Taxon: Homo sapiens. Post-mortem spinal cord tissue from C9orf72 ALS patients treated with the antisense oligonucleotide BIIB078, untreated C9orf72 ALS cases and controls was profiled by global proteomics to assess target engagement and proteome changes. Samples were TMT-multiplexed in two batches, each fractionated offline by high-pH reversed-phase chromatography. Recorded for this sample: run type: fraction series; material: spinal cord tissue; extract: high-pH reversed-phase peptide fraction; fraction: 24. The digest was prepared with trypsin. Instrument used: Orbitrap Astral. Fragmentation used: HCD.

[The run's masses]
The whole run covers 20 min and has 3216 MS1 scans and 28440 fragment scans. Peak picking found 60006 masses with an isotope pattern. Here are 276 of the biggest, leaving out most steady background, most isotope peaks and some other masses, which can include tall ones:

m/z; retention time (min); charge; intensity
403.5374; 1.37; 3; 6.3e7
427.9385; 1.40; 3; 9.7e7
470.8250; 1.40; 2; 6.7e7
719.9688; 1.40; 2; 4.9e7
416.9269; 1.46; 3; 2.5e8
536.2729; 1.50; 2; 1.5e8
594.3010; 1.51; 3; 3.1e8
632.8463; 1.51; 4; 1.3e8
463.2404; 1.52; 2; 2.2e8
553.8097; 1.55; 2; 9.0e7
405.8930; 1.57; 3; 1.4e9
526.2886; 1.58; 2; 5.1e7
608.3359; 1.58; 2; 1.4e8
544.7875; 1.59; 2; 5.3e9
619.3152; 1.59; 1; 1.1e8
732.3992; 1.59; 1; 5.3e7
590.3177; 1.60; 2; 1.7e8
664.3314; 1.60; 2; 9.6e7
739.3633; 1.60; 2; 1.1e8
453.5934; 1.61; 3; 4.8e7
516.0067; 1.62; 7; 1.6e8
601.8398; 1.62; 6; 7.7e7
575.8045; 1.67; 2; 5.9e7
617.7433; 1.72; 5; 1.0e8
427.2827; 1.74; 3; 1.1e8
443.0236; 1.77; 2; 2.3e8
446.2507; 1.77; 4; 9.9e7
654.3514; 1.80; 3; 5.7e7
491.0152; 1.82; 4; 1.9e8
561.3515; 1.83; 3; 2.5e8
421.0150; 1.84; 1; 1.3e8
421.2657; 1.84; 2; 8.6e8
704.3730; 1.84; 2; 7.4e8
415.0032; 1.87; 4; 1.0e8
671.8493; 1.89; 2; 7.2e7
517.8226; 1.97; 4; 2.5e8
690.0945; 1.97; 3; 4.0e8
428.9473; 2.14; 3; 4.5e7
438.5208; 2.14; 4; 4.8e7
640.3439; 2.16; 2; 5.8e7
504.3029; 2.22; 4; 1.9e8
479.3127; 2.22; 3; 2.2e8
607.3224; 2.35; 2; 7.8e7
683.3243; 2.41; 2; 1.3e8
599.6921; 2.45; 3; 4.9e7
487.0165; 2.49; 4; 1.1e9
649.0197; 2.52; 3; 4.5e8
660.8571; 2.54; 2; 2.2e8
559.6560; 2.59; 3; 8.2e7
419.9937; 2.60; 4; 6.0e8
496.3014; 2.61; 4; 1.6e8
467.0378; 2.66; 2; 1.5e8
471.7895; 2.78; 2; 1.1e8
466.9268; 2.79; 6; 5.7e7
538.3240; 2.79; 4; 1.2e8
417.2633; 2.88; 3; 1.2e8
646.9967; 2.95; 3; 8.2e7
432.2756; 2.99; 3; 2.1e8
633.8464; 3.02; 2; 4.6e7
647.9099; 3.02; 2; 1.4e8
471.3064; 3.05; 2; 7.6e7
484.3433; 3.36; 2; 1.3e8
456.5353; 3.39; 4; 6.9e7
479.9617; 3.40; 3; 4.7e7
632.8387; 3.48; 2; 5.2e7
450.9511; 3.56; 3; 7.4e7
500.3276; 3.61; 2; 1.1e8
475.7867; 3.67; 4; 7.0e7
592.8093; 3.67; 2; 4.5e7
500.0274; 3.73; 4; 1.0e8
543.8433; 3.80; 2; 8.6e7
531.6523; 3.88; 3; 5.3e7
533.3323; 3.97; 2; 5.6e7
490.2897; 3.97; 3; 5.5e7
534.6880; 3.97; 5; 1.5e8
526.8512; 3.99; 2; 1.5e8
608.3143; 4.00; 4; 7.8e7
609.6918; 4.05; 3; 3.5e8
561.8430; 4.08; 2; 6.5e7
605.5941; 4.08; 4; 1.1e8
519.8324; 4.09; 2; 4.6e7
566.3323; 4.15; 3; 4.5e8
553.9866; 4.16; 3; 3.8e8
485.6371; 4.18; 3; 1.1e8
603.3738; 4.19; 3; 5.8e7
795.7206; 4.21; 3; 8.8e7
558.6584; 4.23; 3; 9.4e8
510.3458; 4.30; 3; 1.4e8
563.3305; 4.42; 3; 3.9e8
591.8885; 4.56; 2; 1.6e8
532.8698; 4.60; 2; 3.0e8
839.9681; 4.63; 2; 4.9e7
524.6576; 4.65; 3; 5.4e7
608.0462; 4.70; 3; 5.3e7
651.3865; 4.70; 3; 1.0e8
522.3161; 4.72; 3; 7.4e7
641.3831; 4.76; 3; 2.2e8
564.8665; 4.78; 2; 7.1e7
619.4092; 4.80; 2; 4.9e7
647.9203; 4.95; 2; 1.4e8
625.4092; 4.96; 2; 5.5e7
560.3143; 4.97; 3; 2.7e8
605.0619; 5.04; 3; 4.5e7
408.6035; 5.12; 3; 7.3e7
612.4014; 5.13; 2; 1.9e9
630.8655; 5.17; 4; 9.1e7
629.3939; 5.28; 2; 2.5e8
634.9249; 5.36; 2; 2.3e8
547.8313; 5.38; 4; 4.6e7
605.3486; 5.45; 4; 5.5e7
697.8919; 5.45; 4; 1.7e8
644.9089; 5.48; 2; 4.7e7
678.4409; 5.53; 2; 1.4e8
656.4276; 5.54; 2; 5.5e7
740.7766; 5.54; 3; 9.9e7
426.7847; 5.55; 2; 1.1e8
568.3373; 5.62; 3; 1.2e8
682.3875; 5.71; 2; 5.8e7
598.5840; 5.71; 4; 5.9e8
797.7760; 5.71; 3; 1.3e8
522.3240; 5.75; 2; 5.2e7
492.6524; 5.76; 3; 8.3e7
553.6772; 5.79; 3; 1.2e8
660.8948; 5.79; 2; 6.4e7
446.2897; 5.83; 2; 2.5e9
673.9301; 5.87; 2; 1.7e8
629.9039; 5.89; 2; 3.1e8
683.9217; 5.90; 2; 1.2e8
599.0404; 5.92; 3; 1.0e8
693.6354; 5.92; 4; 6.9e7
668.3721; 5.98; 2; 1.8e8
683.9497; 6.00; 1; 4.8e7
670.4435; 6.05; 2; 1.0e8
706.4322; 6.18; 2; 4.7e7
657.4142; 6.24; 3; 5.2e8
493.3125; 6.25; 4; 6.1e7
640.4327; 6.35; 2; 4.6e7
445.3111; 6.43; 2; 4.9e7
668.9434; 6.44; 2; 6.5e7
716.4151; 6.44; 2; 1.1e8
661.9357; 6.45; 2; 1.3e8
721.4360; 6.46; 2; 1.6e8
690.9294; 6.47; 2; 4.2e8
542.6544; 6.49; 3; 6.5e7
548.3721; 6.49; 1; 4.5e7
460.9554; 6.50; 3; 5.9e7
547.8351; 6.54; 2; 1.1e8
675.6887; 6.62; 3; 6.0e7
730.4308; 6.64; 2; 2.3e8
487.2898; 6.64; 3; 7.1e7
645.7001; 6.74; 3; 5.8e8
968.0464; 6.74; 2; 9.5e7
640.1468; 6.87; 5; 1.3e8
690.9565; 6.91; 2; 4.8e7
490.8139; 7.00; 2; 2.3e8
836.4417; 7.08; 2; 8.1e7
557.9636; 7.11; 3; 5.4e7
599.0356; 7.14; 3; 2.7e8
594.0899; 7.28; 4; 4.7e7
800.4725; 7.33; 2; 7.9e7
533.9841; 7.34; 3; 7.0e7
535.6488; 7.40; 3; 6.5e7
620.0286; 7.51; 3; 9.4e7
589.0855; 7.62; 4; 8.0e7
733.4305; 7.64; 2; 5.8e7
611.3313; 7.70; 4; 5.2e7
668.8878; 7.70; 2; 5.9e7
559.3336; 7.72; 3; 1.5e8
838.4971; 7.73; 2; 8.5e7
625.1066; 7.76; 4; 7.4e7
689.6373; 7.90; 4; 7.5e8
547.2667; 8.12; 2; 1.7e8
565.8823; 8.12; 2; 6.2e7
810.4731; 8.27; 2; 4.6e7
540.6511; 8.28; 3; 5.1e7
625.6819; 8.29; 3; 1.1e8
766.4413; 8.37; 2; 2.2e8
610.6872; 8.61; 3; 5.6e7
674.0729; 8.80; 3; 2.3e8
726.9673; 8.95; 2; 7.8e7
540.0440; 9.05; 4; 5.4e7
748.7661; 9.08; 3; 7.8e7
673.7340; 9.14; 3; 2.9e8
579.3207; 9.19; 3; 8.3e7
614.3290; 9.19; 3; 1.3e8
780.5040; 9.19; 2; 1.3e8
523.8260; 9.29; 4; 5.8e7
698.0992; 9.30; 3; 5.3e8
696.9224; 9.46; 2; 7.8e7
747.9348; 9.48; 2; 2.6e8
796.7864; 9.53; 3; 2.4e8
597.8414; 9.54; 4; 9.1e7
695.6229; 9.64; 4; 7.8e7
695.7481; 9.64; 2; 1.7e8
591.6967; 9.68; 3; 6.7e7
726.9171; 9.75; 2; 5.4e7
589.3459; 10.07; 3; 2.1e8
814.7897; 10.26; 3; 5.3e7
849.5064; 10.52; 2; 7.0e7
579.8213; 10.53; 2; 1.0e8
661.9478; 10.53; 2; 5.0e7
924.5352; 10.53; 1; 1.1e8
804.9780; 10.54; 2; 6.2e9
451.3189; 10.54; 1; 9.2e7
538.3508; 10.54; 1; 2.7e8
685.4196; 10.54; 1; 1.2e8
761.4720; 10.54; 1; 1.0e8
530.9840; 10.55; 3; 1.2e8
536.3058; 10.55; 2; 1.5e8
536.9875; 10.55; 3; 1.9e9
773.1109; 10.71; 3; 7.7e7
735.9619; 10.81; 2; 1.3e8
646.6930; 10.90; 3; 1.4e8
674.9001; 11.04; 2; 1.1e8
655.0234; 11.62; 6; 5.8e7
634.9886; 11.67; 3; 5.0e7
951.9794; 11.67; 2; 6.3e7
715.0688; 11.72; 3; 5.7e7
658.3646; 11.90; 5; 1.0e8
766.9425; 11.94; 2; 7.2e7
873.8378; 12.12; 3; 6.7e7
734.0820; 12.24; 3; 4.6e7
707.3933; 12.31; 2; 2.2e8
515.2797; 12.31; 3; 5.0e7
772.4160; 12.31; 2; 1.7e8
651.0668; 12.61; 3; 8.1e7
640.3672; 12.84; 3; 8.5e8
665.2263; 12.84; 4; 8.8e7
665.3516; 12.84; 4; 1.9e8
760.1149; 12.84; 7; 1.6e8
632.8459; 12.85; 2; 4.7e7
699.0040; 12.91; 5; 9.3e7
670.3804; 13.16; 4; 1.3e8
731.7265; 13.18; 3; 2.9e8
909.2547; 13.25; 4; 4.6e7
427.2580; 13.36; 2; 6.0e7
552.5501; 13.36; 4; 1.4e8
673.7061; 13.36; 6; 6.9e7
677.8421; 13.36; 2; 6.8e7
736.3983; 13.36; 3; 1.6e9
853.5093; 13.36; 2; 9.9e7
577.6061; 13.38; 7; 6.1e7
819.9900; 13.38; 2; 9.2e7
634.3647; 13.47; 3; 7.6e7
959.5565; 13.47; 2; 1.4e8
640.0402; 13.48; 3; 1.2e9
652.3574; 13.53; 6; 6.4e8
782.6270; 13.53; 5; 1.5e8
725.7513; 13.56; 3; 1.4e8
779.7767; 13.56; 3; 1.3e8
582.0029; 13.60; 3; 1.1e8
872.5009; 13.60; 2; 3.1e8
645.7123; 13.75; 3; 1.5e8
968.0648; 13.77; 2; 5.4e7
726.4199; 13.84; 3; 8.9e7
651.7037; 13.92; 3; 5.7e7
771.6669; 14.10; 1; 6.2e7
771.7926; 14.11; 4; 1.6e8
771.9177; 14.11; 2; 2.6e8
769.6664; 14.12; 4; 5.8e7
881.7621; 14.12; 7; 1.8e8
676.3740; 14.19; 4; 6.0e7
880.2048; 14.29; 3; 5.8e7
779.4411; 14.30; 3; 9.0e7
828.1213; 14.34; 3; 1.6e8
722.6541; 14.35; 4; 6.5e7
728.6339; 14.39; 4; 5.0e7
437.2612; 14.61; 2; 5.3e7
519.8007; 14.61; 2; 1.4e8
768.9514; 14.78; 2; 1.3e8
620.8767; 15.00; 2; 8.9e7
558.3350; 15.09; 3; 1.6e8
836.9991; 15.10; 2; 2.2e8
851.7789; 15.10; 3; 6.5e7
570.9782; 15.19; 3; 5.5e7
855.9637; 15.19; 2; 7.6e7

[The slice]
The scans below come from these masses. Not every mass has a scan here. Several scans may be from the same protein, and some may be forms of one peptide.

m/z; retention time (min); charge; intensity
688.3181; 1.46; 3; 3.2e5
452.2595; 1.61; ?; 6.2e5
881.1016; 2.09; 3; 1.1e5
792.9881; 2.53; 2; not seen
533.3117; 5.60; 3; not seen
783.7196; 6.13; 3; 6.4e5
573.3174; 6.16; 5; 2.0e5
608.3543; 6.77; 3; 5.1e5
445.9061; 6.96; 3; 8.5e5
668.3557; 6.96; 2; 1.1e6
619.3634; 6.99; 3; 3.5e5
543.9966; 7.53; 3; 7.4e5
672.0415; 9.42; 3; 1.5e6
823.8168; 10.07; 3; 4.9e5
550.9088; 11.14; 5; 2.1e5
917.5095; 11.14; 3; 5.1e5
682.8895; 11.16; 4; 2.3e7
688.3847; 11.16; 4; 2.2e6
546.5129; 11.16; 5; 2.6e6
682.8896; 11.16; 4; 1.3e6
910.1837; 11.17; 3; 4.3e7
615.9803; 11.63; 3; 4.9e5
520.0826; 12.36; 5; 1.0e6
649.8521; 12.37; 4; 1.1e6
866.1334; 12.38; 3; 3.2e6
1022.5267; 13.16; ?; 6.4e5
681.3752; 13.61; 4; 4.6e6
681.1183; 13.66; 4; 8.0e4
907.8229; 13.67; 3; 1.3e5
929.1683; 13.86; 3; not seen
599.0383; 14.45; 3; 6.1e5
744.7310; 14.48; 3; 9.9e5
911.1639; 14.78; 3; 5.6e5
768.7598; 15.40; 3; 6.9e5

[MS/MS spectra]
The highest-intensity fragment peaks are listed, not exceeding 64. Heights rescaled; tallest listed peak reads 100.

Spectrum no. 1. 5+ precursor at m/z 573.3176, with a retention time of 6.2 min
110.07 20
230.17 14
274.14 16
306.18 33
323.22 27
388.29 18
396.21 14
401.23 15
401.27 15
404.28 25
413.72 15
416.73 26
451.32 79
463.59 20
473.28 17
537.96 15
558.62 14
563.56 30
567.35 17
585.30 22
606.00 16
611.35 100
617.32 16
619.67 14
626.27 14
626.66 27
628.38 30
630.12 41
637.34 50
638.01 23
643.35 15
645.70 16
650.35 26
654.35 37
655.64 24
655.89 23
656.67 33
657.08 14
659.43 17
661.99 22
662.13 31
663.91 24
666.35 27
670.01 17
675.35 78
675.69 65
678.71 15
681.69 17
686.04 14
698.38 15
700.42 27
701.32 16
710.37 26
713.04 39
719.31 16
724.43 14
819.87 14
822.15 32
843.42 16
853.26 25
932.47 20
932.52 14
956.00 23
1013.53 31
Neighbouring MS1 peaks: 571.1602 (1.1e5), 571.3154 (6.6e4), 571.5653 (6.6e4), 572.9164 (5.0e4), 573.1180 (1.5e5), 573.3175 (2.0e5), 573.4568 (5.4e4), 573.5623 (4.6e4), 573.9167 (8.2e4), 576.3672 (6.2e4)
Labelled peaks:
mz,ion
611.35,y2
451.32,y1
675.35,b14+++
637.34,b13+++
713.04,b15+++
306.18,y2++
416.73,b4++
404.28,b1
110.07,Imm-H
567.35,b2
473.28,b5++
724.43,y3
Match: (tmtpro)-VYHQLM(ox)GHRPQLENLLC(cam)K(tmtpro) at M+2 [90%] / (tmtpro)-VYHQLMGHRP(ox)QLENLLC(cam)K(tmtpro) at M+2 [10%]
Localization is not certain.
From: E3 ubiquitin-protein ligase UBR4 (UBR4, Q5T4S7)

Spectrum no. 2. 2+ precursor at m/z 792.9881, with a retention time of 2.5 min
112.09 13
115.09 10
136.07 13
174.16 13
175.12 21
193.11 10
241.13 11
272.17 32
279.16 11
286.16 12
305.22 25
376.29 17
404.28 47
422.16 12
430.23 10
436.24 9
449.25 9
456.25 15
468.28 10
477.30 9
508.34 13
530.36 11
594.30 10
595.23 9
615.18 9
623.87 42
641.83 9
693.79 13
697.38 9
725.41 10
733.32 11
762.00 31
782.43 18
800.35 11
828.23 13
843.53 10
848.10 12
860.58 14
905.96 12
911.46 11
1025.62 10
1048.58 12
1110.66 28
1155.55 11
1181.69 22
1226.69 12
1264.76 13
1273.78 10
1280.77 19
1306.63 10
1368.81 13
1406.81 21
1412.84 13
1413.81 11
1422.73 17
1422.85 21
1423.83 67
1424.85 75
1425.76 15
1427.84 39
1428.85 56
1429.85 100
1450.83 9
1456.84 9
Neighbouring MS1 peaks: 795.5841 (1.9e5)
Labelled peaks:
mz,ion
404.28,b1
272.17,y2
1110.66,y7
305.22,tag ion
1181.69,y8
175.12,y1
782.43,b5
376.29,a1
136.07,Imm-Y
112.09,Imm-R-NH3
725.41,b4
843.53,y5-NH3
Match: (tmtpro)-VASYGVK(tmtpro)PR [99%]
From: Complement factor B (CFB, P00751)

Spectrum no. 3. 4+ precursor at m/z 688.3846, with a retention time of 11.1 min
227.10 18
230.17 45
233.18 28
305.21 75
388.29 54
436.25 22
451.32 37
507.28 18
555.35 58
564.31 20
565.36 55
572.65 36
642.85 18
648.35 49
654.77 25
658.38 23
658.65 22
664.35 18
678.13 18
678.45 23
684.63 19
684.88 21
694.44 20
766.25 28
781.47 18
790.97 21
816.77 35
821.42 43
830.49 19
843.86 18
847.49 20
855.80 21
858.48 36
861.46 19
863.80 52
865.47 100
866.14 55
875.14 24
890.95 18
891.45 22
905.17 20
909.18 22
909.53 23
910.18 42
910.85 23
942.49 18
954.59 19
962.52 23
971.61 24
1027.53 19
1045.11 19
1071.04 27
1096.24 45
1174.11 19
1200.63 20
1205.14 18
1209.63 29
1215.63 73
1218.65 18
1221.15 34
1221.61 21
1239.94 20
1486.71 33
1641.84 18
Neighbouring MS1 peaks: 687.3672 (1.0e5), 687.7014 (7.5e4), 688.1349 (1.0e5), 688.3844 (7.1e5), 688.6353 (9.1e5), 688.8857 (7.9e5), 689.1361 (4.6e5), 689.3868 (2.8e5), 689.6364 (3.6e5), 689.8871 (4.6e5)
Labelled peaks:
mz,ion
305.21,tag ion
555.35,b4++
565.36,y2
821.42,y11++
451.32,y1
858.48,b9++
962.52,b11-H2O++
678.45,y3
436.25,b1
564.31,b2
1641.84,y11
Match: (tmtpro)-MQLK(tmtpro)PMEINPEMLNK(tmtpro), carrying a sodium ion in place of a proton (+21.982 Da) at an undetermined site [90%]
From: Ubiquitin carboxyl-terminal hydrolase isozyme L1 (UCHL1, P09936)

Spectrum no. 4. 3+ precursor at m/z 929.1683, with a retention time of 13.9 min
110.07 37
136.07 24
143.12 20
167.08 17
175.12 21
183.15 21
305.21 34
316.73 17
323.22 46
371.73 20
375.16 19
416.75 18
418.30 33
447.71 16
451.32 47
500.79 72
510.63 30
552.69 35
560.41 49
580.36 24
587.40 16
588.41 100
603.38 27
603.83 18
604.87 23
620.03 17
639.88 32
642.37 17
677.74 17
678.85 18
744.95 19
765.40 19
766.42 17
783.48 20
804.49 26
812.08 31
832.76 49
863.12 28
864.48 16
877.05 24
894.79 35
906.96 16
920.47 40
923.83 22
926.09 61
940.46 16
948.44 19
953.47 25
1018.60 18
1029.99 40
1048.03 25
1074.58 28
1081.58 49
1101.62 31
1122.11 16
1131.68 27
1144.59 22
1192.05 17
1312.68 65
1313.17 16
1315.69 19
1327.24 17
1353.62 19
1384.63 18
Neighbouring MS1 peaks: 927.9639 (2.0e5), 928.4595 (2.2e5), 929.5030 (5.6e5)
Labelled peaks:
mz,ion
588.41,b3
1081.58,y7
560.41,a3
451.32,y1
305.21,tag ion
418.30,b1
1131.68,b8
580.36,y2
1018.60,b7
766.42,y4
Match: (tmtpro)-LGIPM(ox)SVLM(ox)GANIASEVADEK(tmtpro) [90%]
From: Glycerol-3-phosphate dehydrogenase [NAD(+)], cytoplasmic (GPD1, P21695)

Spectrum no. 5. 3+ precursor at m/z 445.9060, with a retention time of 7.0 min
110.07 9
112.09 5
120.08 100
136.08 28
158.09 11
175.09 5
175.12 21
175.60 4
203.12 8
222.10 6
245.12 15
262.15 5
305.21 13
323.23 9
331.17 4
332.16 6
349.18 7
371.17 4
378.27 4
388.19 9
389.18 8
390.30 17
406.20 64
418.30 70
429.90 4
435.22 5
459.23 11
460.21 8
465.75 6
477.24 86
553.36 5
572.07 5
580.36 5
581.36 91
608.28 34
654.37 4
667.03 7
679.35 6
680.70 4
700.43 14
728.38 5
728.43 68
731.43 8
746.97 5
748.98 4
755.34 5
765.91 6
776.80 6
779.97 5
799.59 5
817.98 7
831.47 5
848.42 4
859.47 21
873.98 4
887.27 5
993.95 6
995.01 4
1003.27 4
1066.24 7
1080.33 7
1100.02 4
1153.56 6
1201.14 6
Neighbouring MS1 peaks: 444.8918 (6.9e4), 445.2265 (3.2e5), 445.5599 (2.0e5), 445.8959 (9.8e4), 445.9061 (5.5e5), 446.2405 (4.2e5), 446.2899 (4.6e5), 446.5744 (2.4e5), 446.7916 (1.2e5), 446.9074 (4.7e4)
Labelled peaks:
mz,ion
120.08,Imm-F
581.36,b2
477.24,y5
418.30,b1
728.43,b3
406.20,y4
608.28,y6
136.08,Imm-Y
175.12,y1
859.47,b4
390.30,a1
245.12,y2-NH3
700.43,a3
305.21,tag ion
158.09,y1-NH3
459.23,y5-H2O
388.19,y4-H2O
460.21,y5-NH3
389.18,y4-NH3
349.18,y3
332.16,y3-NH3
831.47,a4
553.36,a2
262.15,y2
112.09,Imm-R-NH3
755.34,y7
331.17,y3-H2O
Match: (tmtpro)-IYFMAGSSR [99%]
From: Endoplasmin (HSP90B1, P14625)

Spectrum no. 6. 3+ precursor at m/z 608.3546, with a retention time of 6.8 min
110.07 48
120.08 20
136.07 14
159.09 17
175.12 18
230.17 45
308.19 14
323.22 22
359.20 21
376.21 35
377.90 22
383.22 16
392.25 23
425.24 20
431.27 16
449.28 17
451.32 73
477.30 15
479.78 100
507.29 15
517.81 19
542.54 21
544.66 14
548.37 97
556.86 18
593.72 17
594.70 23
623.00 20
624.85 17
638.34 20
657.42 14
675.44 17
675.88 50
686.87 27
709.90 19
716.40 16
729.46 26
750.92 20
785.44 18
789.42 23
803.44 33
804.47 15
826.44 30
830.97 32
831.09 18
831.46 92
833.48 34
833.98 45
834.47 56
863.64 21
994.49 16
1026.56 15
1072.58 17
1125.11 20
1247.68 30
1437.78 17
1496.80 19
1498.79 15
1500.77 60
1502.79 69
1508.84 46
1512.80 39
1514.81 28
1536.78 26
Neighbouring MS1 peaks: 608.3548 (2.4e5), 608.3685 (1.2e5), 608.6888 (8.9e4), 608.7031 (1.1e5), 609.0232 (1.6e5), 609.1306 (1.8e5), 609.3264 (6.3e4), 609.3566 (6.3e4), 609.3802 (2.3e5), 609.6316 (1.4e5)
Labelled peaks:
mz,ion
479.78,b6++
548.37,y2
451.32,y1
686.87,b9++
729.46,b4-NH3
638.34,b8++
159.09,Imm-W
1072.58,b7-NH3
477.30,b2
Match: (tmtpro)-TALRPDMWPK(tmtpro) [90%]
From: Transformation/transcription domain-associated protein (TRRAP, Q9Y4A5)

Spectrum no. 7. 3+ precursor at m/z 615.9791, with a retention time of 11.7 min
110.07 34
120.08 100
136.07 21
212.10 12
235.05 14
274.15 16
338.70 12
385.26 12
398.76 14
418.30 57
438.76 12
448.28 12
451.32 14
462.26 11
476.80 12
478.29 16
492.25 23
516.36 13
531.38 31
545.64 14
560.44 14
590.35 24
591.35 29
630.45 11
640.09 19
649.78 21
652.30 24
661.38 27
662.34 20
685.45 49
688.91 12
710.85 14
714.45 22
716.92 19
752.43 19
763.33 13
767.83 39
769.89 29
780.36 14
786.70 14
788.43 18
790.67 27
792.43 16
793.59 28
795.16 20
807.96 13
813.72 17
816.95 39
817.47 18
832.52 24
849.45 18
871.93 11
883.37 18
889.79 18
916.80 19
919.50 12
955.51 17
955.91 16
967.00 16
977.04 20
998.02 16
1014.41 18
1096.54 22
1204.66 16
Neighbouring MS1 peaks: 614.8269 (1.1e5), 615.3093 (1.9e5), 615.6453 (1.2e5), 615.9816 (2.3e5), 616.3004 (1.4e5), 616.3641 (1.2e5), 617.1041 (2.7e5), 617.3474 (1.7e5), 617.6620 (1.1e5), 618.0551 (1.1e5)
Labelled peaks:
mz,ion
120.08,Imm-F
418.30,b1
685.45,b4
531.38,b2
832.52,b5
652.30,y6
883.37,y8
1014.41,y9
780.36,y7
763.33,y7-NH3
Match: (tmtpro)-IIPGFMCQGGDFTR [99%]
From: Peptidyl-prolyl cis-trans isomerase A (PPIA, P62937) (or a close relative)

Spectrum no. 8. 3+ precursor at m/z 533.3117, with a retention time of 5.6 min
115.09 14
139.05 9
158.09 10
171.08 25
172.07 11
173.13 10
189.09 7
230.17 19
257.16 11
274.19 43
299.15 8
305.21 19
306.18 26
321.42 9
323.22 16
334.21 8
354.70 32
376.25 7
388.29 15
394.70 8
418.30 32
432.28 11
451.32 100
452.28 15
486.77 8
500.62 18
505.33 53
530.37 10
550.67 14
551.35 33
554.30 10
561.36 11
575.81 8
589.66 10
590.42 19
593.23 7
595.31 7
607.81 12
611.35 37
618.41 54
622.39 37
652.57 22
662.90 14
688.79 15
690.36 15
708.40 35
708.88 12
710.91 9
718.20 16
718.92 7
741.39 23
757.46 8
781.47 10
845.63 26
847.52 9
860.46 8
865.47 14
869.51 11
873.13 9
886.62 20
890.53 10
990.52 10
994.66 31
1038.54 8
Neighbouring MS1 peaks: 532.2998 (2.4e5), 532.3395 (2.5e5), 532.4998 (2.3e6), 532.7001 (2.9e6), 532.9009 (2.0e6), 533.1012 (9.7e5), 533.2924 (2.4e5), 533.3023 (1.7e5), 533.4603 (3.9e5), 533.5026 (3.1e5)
Labelled peaks:
mz,ion
451.32,y1
618.41,b3
505.33,b2
611.35,y2
708.40,y3
418.30,b1
354.70,y3++
306.18,y2++
305.21,tag ion
590.42,a3
890.53,b6
Match: (tmtpro)-LSLTGNPC(cam)K(tmtpro) [98%]
From: E3 ubiquitin-protein ligase UBR4 (UBR4, Q5T4S7)

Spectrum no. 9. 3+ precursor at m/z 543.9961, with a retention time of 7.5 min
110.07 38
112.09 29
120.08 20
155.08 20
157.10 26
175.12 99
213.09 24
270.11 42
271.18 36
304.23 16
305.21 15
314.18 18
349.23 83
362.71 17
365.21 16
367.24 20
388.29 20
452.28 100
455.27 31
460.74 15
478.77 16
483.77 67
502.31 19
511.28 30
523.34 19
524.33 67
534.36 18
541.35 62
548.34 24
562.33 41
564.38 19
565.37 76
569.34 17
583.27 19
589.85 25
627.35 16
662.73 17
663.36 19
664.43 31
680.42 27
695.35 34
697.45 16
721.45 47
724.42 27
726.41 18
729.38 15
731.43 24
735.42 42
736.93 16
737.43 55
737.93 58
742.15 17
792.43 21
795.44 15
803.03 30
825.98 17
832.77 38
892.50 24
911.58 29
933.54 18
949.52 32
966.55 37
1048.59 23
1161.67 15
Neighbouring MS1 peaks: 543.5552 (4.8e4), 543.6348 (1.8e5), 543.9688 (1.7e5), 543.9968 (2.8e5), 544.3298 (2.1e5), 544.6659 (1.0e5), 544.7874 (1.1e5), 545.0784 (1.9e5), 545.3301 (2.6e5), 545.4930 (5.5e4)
Labelled peaks:
mz,ion
452.28,b1
175.12,y1
349.23,y6++
565.37,b2
483.77,y9++
524.33,y4-NH3
541.35,y4
721.45,b4
270.11,GPD internal
966.55,y9
271.18,y4++
949.52,y9-NH3
455.27,y8++
664.43,b3
112.09,Imm-R-NH3
680.42,y6-NH3
589.85,y11++
213.09,PD internal
892.50,y8-NH3
1048.59,y10-NH3
155.08,GP internal
367.24,PLR internal
120.08,Imm-F
523.34,y4-H2O
933.54,b6
697.45,y6
305.21,tag ion
1161.67,y11-NH3
795.44,y7-NH3
Match: (tmtpro)-FLVGPDGVPLRR [99%]
From: Glutathione peroxidase 1 (GPX1, P07203)

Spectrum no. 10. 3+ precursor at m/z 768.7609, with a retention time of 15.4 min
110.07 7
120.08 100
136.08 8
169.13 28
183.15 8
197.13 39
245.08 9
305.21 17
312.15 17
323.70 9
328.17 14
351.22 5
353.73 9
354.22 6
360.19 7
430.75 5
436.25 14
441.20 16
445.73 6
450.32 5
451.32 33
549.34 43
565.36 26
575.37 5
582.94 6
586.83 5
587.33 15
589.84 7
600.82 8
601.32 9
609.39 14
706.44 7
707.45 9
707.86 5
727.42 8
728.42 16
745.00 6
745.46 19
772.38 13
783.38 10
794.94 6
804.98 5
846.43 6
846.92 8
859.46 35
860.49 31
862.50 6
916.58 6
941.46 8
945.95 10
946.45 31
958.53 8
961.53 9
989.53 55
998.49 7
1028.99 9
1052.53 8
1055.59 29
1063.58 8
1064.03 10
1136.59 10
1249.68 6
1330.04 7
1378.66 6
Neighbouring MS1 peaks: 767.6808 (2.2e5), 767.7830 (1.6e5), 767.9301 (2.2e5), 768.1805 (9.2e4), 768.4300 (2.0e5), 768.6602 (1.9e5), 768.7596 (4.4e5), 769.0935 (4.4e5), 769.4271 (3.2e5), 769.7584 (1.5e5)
Labelled peaks:
mz,ion
120.08,Imm-F
989.53,b6
549.34,b2
197.13,PV internal
859.46,y4
451.32,y1
860.49,b5
1055.59,y6
169.13,PV-CO internal
565.36,y2
745.46,b4
312.15,PVD internal
305.21,tag ion
728.42,y3
441.20,PVDE internal
328.17,PVM internal
436.25,b1
1136.59,b7
245.08,DE internal
961.53,a6
958.53,y5
136.08,Imm-Y
1249.68,b8
Match: (tmtpro)-MLPVDEFLPVMYNK(tmtpro) [99%]
From: Procollagen galactosyltransferase 2 (COLGALT2, Q8IYK4)

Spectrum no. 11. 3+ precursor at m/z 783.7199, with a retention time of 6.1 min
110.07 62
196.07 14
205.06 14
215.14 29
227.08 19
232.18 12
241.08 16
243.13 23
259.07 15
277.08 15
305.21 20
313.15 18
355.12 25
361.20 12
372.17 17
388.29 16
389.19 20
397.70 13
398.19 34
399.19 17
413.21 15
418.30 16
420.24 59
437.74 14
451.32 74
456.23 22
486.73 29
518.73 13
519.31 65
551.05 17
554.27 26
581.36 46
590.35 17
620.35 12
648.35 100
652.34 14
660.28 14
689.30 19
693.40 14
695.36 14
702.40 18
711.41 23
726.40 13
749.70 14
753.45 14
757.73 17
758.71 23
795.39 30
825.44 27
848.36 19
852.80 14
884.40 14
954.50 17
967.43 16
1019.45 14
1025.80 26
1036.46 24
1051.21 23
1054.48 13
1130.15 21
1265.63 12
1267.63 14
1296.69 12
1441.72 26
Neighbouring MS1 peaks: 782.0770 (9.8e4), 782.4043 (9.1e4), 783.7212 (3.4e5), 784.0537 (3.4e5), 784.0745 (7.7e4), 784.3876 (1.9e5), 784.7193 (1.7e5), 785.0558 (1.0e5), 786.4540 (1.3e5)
Labelled peaks:
mz,ion
648.35,b3
451.32,y1
519.31,b2
420.24,b1
795.39,b4
825.44,y4
1036.46,b7-H2O
711.41,y3
305.21,tag ion
372.17,IEE internal
954.50,y5
967.43,b6
693.40,y3-H2O
1054.48,b7
620.35,a3
Match: (tmtpro)-DVEM(ox)GN(deam)SVIEENEMK(tmtpro) [98%]
From: Excitatory amino acid transporter 1 (SLC1A3, P43003)

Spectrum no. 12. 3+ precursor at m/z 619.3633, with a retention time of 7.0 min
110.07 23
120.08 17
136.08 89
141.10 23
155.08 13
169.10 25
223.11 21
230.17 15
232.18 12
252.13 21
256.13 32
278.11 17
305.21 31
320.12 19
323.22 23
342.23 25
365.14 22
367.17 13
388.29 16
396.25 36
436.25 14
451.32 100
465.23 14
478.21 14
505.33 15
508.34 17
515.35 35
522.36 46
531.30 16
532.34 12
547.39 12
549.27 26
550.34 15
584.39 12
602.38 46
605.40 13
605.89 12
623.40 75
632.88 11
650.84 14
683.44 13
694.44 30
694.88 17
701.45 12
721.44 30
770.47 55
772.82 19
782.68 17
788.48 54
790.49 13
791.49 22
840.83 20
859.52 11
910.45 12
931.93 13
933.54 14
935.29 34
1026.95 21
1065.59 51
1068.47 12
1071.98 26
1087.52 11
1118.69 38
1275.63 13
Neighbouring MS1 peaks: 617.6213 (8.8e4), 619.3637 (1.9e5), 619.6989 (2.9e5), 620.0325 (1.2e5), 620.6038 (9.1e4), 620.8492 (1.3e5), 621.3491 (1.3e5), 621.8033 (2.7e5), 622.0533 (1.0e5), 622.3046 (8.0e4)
Labelled peaks:
mz,ion
451.32,y1
136.08,Imm-Y
623.40,y3
770.47,b5-H2O
788.48,b5
1065.59,b7
602.38,b3
522.36,y2
396.25,y5++
515.35,b2
305.21,tag ion
694.44,y4
169.10,PA internal
141.10,PA-CO internal
365.14,SYN internal
791.49,y5
278.11,YN internal
505.33,y2-NH3
933.54,b6-H2O
683.44,b4-H2O
701.45,b4
Match: (tmtpro)-PISVSYNPATAK(tmtpro) [99%]
From: Carbonic anhydrase 1 (CA1, P00915)

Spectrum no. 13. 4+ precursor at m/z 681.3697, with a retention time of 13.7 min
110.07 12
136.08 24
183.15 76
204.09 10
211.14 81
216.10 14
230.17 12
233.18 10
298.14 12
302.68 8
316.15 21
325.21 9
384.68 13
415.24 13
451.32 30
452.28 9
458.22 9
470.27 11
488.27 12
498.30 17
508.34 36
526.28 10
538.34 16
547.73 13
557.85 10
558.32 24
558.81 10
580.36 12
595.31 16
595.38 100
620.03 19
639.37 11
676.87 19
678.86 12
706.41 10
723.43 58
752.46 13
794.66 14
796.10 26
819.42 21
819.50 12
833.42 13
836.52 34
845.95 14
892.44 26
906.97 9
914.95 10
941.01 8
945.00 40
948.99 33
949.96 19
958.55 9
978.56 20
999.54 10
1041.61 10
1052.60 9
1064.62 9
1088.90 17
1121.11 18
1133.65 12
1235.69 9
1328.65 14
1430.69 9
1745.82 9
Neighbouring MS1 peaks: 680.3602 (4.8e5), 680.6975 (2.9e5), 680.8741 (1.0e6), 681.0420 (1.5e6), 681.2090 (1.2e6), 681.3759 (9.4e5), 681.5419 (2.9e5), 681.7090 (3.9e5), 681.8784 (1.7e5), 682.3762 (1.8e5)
Labelled peaks:
mz,ion
451.32,y1
136.08,Imm-Y
558.32,b7++
978.56,b6
676.87,p-NH3++++
949.96,b13-NH3++
833.42,b11++
110.07,Imm-H
580.36,y2
914.95,b12++
Match: (tmtpro)-GQFLIDHIC(cam)NYYSLLEK(tmtpro) at M+1 [50%]
From: FERM domain-containing protein 3 (FRMD3, A2A2Y4), if the peptide is right

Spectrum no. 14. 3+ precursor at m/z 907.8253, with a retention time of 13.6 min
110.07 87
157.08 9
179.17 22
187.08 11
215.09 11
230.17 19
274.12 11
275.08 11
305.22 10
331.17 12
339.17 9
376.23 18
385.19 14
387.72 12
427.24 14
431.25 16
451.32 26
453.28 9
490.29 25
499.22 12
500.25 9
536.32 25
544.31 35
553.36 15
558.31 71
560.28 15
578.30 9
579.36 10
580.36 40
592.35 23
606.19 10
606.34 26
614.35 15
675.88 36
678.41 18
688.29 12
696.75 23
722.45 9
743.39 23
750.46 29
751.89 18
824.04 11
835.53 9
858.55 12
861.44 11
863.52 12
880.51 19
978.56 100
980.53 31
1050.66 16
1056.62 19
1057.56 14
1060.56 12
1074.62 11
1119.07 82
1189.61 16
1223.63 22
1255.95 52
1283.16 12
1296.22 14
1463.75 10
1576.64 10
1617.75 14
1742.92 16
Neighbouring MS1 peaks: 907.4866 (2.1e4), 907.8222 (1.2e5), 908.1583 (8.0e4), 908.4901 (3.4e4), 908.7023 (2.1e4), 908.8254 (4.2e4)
Labelled peaks:
mz,ion
978.56,b6
110.07,Imm-H
558.31,b7++
580.36,y2
750.46,b4
606.34,b8-NH3++
451.32,y1
490.29,b2
743.39,b10-NH3++
1056.62,y6
751.89,b10++
863.52,b5
305.22,tag ion
722.45,a4
835.53,a5
Match: (tmtpro)-GQFLIDHIC(cam)NYYSLLEK(tmtpro) [99%]
From: FERM domain-containing protein 3 (FRMD3, A2A2Y4)

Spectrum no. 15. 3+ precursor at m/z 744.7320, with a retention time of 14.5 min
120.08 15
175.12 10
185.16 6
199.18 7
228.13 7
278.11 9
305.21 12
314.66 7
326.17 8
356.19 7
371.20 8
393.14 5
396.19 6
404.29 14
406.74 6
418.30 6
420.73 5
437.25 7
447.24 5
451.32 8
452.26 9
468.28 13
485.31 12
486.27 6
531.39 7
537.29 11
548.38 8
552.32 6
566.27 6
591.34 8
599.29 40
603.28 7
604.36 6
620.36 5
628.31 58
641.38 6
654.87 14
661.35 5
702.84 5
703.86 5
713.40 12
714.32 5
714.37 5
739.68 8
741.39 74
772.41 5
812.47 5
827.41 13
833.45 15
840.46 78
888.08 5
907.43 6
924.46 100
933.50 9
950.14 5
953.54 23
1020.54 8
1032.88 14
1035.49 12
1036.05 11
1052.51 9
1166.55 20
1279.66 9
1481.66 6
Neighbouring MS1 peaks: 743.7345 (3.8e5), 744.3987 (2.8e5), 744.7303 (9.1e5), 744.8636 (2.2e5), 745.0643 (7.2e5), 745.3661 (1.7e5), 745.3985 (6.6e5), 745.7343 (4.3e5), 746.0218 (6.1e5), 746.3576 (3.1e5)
Labelled peaks:
mz,ion
924.46,y7
840.46,b4
741.39,b3
628.31,b2
599.29,y4
953.54,b5
1166.55,y9
120.08,Imm-F
468.28,b1
827.41,y6
713.40,a3
1035.49,y8-NH3
305.21,tag ion
175.12,y1
278.11,NY internal
1052.51,y8
326.17,PLD internal
603.28,PLDNY internal
228.13,LN internal
356.19,LNQ internal
907.43,y7-NH3
486.27,C(cam)LVI internal
714.32,y5
393.14,DNY internal
Match: (tmtpro)-YC(cam)LVILNQPLDNYFR [99%]
From: Thiamine pyrophosphokinase 1 (TPK1, Q9H3S4)

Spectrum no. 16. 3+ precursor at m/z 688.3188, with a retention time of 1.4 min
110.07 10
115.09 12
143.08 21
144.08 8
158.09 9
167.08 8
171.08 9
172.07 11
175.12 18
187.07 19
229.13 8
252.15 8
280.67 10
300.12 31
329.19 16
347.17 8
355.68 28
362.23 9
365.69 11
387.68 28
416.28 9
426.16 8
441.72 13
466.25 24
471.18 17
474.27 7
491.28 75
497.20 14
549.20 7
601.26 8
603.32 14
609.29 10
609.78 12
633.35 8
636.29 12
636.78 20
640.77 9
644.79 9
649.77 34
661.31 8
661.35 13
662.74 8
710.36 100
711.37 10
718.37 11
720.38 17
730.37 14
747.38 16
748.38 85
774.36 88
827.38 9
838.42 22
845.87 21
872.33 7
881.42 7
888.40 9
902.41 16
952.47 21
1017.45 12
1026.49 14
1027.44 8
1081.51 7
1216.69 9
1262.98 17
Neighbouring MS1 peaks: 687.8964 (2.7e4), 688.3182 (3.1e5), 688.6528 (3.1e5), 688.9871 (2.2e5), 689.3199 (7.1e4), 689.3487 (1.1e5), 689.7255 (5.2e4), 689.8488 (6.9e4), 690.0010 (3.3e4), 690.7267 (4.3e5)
Labelled peaks:
mz,ion
710.36,y7-CH4SO
774.36,y7
748.38,b5
491.28,b2
649.77,y13-NH3++
300.12,EP(ox)G internal
355.68,y7-CH4SO++
387.68,y7++
838.42,y9-CH4SO
175.12,y1
720.38,a5
471.18,P(ox)GENG internal
329.19,y3
902.41,y9
730.37,b5-H2O
661.35,b4
362.23,b1
158.09,y1-NH3
661.31,y6
633.35,a4
1081.51,y11-CH4SO
Match: (tmtpro)-GEP(ox)GSP(ox)GENGAP(ox)GQM(ox)GPR [40%]
From: Collagen alpha-1(I) chain (COL1A1, P02452), if the peptide is right

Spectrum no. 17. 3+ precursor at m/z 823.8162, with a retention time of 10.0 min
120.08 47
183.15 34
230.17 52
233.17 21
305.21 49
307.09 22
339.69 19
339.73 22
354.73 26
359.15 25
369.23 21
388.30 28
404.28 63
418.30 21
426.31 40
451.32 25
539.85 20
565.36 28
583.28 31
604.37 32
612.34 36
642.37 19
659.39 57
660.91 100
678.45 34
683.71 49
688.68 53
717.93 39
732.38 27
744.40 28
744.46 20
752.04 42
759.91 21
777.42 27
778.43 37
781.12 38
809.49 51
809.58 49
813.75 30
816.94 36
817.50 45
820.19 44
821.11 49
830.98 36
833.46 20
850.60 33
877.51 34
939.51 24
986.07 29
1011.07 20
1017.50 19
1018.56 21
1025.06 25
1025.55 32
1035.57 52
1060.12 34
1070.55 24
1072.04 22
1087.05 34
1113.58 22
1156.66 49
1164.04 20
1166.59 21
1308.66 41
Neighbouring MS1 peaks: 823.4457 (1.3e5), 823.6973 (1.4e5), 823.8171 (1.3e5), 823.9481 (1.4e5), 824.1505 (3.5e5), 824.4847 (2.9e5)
Relative to scan 3, this peptide measures about 281.08 Da lighter. The peaks in common include that scan's y1, y2 and y3. Moved by the same mass, divided by the ion's charge: that scan's b9++ to 717.93 (b7++ here).
Labelled peaks:
mz,ion
660.91,b6++
1035.57,y6
809.49,y4
305.21,tag ion
717.93,b7++
830.98,b9++
678.45,y3
850.60,b2
604.37,b5++
565.36,y2
451.32,y1
339.73,y3++
418.30,b1
1018.56,y6-NH3
539.85,b4++
Match: (tmtpro)-LK(tmtpro)PMEINPEMLNK(tmtpro) [99%]
From: Ubiquitin carboxyl-terminal hydrolase isozyme L1 (UCHL1, P09936)

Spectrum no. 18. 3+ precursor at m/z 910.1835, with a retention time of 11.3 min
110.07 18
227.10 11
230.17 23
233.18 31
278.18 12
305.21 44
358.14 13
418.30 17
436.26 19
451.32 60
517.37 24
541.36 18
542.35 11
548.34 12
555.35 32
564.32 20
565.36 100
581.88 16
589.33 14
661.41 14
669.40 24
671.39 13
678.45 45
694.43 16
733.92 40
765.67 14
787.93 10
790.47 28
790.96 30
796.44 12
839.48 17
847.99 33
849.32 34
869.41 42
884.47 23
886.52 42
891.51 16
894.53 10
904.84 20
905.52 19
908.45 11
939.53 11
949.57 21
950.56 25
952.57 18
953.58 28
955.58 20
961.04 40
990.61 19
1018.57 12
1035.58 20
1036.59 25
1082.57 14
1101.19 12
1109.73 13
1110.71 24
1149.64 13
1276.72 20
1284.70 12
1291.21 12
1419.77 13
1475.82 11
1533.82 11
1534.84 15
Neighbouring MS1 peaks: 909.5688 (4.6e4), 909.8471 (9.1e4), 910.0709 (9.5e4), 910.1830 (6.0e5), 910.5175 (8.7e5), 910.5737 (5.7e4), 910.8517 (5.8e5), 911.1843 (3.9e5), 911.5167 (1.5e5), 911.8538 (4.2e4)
Against scan 3, the neutral mass is about 21.98 Da lighter. The peaks in common include scan 3's b1, b2, b4++, y1, y2 and y3.
Labelled peaks:
mz,ion
565.36,y2
451.32,y1
678.45,y3
305.21,tag ion
733.92,b7++
555.35,b4++
790.96,b8++ iso1
790.47,b8++
1036.59,y6 iso1
669.40,b6++
1035.58,y6
564.32,b2
436.26,b1
1082.57,b13++
1149.64,y7
358.14,PME internal
1018.57,y6-NH3
548.34,y2-NH3
Match: (tmtpro)-MQLK(tmtpro)PMEINPEMLNK(tmtpro) [99%]
From: Ubiquitin carboxyl-terminal hydrolase isozyme L1 (UCHL1, P09936)

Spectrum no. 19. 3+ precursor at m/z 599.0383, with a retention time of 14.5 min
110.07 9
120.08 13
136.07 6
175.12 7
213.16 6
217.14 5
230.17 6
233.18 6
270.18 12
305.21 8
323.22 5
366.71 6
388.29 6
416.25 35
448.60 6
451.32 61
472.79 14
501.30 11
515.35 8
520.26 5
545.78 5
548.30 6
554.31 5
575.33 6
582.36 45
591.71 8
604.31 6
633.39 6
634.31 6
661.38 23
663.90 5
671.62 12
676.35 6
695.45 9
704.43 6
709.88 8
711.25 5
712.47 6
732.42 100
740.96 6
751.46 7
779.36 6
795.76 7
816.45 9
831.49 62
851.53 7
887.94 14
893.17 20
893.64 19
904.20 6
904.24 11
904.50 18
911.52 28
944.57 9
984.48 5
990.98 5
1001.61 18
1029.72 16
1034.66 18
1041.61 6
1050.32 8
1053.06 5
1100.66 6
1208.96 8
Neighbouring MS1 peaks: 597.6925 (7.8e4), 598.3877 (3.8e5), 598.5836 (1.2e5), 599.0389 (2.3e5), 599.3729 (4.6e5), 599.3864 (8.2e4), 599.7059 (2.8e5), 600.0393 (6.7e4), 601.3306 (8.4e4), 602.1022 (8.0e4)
Labelled peaks:
mz,ion
732.42,b5
831.49,b6
451.32,y1
582.36,y2
661.38,b4
270.18,VIG internal
944.57,b7
695.45,y3
305.21,tag ion
851.53,y5
548.30,b3
633.39,a4
1100.66,b9
704.43,a5
213.16,VI internal
Match: (tmtpro)-ADGLAVIGVLMK(tmtpro) [99%]
From: Carbonic anhydrase 1 (CA1, P00915)

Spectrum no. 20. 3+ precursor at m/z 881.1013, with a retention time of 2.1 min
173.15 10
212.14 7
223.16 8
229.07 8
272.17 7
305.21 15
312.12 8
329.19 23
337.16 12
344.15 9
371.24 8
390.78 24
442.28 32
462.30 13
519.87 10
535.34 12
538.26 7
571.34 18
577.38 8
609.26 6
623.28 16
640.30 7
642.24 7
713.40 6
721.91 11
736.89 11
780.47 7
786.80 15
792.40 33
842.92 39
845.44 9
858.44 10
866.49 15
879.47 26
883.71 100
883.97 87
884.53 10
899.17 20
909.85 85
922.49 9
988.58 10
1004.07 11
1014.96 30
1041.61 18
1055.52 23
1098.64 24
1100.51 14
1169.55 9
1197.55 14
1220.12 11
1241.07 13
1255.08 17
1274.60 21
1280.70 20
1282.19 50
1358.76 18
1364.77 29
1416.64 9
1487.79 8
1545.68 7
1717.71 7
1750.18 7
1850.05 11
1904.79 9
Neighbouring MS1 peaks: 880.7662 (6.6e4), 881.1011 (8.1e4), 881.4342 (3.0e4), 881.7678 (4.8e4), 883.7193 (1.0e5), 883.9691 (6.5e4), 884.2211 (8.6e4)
Labelled peaks:
mz,ion
442.28,y4
305.21,tag ion
462.30,b3++
858.44,y8
1416.64,y14
1169.55,y11-H2O
371.24,y3
272.17,y2
1545.68,y15
1717.71,y17
Match: (tmtpro)-K(tmtpro)AN(deam)DGEGGDEEAGTEEAVPR at M+1 [60%]
From: Cdc42 effector protein 4 (CDC42EP4, Q9H3Q1), if the peptide is right

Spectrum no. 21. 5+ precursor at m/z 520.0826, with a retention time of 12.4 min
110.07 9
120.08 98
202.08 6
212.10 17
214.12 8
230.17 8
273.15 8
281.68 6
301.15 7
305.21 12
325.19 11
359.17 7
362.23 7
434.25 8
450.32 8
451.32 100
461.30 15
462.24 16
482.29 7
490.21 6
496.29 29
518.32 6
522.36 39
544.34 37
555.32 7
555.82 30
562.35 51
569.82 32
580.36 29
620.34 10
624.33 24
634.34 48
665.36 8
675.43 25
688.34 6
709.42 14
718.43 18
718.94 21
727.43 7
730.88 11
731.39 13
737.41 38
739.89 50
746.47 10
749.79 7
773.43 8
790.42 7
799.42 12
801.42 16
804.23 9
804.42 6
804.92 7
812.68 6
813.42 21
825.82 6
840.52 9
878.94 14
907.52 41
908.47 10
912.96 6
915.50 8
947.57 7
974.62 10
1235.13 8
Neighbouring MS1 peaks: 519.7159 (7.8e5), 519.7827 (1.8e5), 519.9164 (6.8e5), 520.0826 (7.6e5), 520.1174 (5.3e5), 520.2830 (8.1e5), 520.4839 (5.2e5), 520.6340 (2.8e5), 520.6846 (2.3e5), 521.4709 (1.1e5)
Labelled peaks:
mz,ion
451.32,y1
120.08,Imm-F
562.35,y2-H2O
739.89,b11++
634.34,b9++
569.82,b8++
580.36,y2
496.29,b7++
813.42,b12++
212.10,PN internal
709.42,y3-H2O
878.94,b13++
731.39,b11-H2O++ iso1
305.21,tag ion
730.88,b11-H2O++
840.52,y4
665.36,y8++
727.43,y3
359.17,PNF internal
804.92,b12-NH3++
804.42,b12-H2O++
281.68,y2-H2O++
490.21,PNFM internal
Match: (tmtpro)-YVRPGGGFEPNFMLFEK(tmtpro) [99%]
From: Glutathione peroxidase 1 (GPX1, P07203)

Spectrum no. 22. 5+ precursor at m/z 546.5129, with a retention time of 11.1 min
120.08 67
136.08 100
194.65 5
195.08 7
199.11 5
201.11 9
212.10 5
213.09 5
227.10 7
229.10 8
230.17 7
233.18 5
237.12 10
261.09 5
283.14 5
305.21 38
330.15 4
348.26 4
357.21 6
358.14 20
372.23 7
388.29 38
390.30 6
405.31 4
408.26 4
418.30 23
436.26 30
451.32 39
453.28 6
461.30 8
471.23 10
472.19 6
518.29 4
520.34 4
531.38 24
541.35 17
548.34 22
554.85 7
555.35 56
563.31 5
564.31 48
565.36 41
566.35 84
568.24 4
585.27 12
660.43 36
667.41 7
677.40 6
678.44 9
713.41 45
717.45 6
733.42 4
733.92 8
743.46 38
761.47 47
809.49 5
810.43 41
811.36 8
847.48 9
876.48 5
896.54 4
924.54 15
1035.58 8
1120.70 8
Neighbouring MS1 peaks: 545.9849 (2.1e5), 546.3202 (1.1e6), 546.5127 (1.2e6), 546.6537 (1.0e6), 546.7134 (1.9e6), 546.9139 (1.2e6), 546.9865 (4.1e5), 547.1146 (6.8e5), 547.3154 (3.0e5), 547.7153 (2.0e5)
The same neutral mass as scan 18, at another charge and at about the same time. Shared peaks include that scan's b1, b2, b4++, b7++, y1, y2, y3 and y6.
Labelled peaks:
mz,ion
555.35,b4++
564.31,b2
810.43,y11++
565.36,y2
451.32,y1
305.21,tag ion
436.26,b1
548.34,y2-NH3
358.14,PME internal
585.27,PMEIN internal
471.23,PMEI internal
678.44,y3
847.48,b9++
1035.58,y6
733.92,b7++
472.19,NPEM internal
677.40,b3
809.49,y4
408.26,a1
518.29,y6++
Match: (tmtpro)-MQLK(tmtpro)PMEINPEMLNK(tmtpro) [99%]
From: Ubiquitin carboxyl-terminal hydrolase isozyme L1 (UCHL1, P09936)

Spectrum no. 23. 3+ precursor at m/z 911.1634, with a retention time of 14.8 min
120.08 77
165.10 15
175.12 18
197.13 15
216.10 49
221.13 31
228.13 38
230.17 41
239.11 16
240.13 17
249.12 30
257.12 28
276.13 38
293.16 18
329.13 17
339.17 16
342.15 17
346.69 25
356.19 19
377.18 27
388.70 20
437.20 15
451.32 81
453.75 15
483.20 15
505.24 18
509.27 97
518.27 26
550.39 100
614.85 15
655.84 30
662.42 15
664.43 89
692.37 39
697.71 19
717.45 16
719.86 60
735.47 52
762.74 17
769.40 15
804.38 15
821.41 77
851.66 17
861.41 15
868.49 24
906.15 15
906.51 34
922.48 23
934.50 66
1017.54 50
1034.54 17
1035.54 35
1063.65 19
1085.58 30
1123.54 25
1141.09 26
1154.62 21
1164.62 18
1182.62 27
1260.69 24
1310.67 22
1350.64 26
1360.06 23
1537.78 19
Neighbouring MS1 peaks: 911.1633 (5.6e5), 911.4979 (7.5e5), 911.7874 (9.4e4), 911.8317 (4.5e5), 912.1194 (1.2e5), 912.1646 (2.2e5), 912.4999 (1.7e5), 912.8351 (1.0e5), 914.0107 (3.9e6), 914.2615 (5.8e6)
Labelled peaks:
mz,ion
550.39,y2
664.43,y3
451.32,y1
821.41,b4
120.08,Imm-F
934.50,b5
735.47,y4
1017.54,b6-H2O
692.37,b3
1035.54,b6
906.51,a5
1182.62,b7
377.18,TFQ internal
1310.67,b8
1154.62,a7
356.19,QQV internal
1063.65,y7
1537.78,b10
505.24,TFQQ internal
804.38,b4-NH3
Match: (tmtpro)-MQQEITFQQVMSQIANVK(tmtpro) [99%]
From: Mitochondrial calcium uniporter regulator 1 (MCUR1, Q96AQ8)

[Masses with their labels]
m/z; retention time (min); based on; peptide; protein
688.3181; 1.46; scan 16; (tmtpro)-GEP(ox)GSP(ox)GENGAP(ox)GQM(ox)GPR (only a guess); COL1A1, if the peptide is right
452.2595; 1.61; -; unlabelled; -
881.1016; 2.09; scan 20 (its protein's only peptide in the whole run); (tmtpro)-K(tmtpro)AN(deam)DGEGGDEEAGTEEAVPR at M+1 (uncertain); CDC42EP4, if the peptide is right (rests on one peptide)
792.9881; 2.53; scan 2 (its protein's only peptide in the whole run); (tmtpro)-VASYGVK(tmtpro)PR; CFB (rests on one peptide)
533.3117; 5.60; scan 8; (tmtpro)-LSLTGNPC(cam)K(tmtpro); UBR4
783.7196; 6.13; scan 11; (tmtpro)-DVEM(ox)GN(deam)SVIEENEMK(tmtpro); SLC1A3
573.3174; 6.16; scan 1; (tmtpro)-VYHQLM(ox)GHRPQLENLLC(cam)K(tmtpro) at M+2 (site uncertain); UBR4
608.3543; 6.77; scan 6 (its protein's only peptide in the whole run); (tmtpro)-TALRPDMWPK(tmtpro); TRRAP (rests on one peptide)
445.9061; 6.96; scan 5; (tmtpro)-IYFMAGSSR; HSP90B1
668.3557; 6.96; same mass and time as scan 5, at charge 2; (tmtpro)-IYFMAGSSR; HSP90B1
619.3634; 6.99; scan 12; (tmtpro)-PISVSYNPATAK(tmtpro); CA1
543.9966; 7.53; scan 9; (tmtpro)-FLVGPDGVPLRR; GPX1
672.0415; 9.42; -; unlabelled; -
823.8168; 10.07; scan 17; (tmtpro)-LK(tmtpro)PMEINPEMLNK(tmtpro); UCHL1
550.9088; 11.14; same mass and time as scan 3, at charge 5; (tmtpro)-MQLK(tmtpro)PMEINPEMLNK(tmtpro) and a sodium ion in place of a proton (+21.982 Da), position not fixed by the fragments; UCHL1
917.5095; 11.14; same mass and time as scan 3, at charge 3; (tmtpro)-MQLK(tmtpro)PMEINPEMLNK(tmtpro) with a sodium ion in place of a proton (+21.982 Da) (unlocalised); UCHL1
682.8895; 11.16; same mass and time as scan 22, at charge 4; (tmtpro)-MQLK(tmtpro)PMEINPEMLNK(tmtpro); UCHL1
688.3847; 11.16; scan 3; (tmtpro)-MQLK(tmtpro)PMEINPEMLNK(tmtpro) with a sodium ion in place of a proton (+21.982 Da); the site is not settled; UCHL1
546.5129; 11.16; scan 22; (tmtpro)-MQLK(tmtpro)PMEINPEMLNK(tmtpro); UCHL1
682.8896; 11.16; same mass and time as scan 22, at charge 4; (tmtpro)-MQLK(tmtpro)PMEINPEMLNK(tmtpro); UCHL1
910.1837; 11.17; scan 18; (tmtpro)-MQLK(tmtpro)PMEINPEMLNK(tmtpro); UCHL1
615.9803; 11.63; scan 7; (tmtpro)-IIPGFMCQGGDFTR; PPIA (or a close relative)
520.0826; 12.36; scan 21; (tmtpro)-YVRPGGGFEPNFMLFEK(tmtpro); GPX1
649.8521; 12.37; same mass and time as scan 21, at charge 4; (tmtpro)-YVRPGGGFEPNFMLFEK(tmtpro); GPX1
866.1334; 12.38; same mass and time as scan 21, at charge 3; (tmtpro)-YVRPGGGFEPNFMLFEK(tmtpro); GPX1
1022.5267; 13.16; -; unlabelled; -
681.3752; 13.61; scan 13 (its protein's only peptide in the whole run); (tmtpro)-GQFLIDHIC(cam)NYYSLLEK(tmtpro) at M+1 (uncertain); FRMD3, if the peptide is right (rests on one peptide)
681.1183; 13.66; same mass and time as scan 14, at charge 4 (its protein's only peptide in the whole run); (tmtpro)-GQFLIDHIC(cam)NYYSLLEK(tmtpro); FRMD3 (rests on one peptide)
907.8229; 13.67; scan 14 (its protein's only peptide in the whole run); (tmtpro)-GQFLIDHIC(cam)NYYSLLEK(tmtpro); FRMD3 (rests on one peptide)
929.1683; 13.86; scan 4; (tmtpro)-LGIPM(ox)SVLM(ox)GANIASEVADEK(tmtpro); GPD1
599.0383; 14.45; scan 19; (tmtpro)-ADGLAVIGVLMK(tmtpro); CA1
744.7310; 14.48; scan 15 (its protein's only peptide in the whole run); (tmtpro)-YC(cam)LVILNQPLDNYFR; TPK1 (rests on one peptide)
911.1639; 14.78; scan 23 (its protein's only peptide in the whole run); (tmtpro)-MQQEITFQQVMSQIANVK(tmtpro); MCUR1 (rests on one peptide)
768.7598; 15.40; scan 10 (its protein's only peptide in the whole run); (tmtpro)-MLPVDEFLPVMYNK(tmtpro); COLGALT2 (rests on one peptide)

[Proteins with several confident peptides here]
- Scans 1 and 8: 2 peptides of E3 ubiquitin-protein ligase UBR4 (UBR4, Q5T4S7). These scans cover residues 1955-1963 and 3749-3766 of its 5183 residues.
- Scans 3, 17, 18 and 22: 2 peptides of Ubiquitin carboxyl-terminal hydrolase isozyme L1 (UCHL1, P09936). These scans cover residues 1-15 of its 223 residues.
- Scans 9 and 21: 2 peptides of Glutathione peroxidase 1 (GPX1, P07203). These scans cover residues 98-114 and 167-178 of its 203 residues.
- Scans 12 and 19: 2 peptides of Carbonic anhydrase 1 (CA1, P00915). These scans cover residues 47-58 and 139-150 of its 261 residues.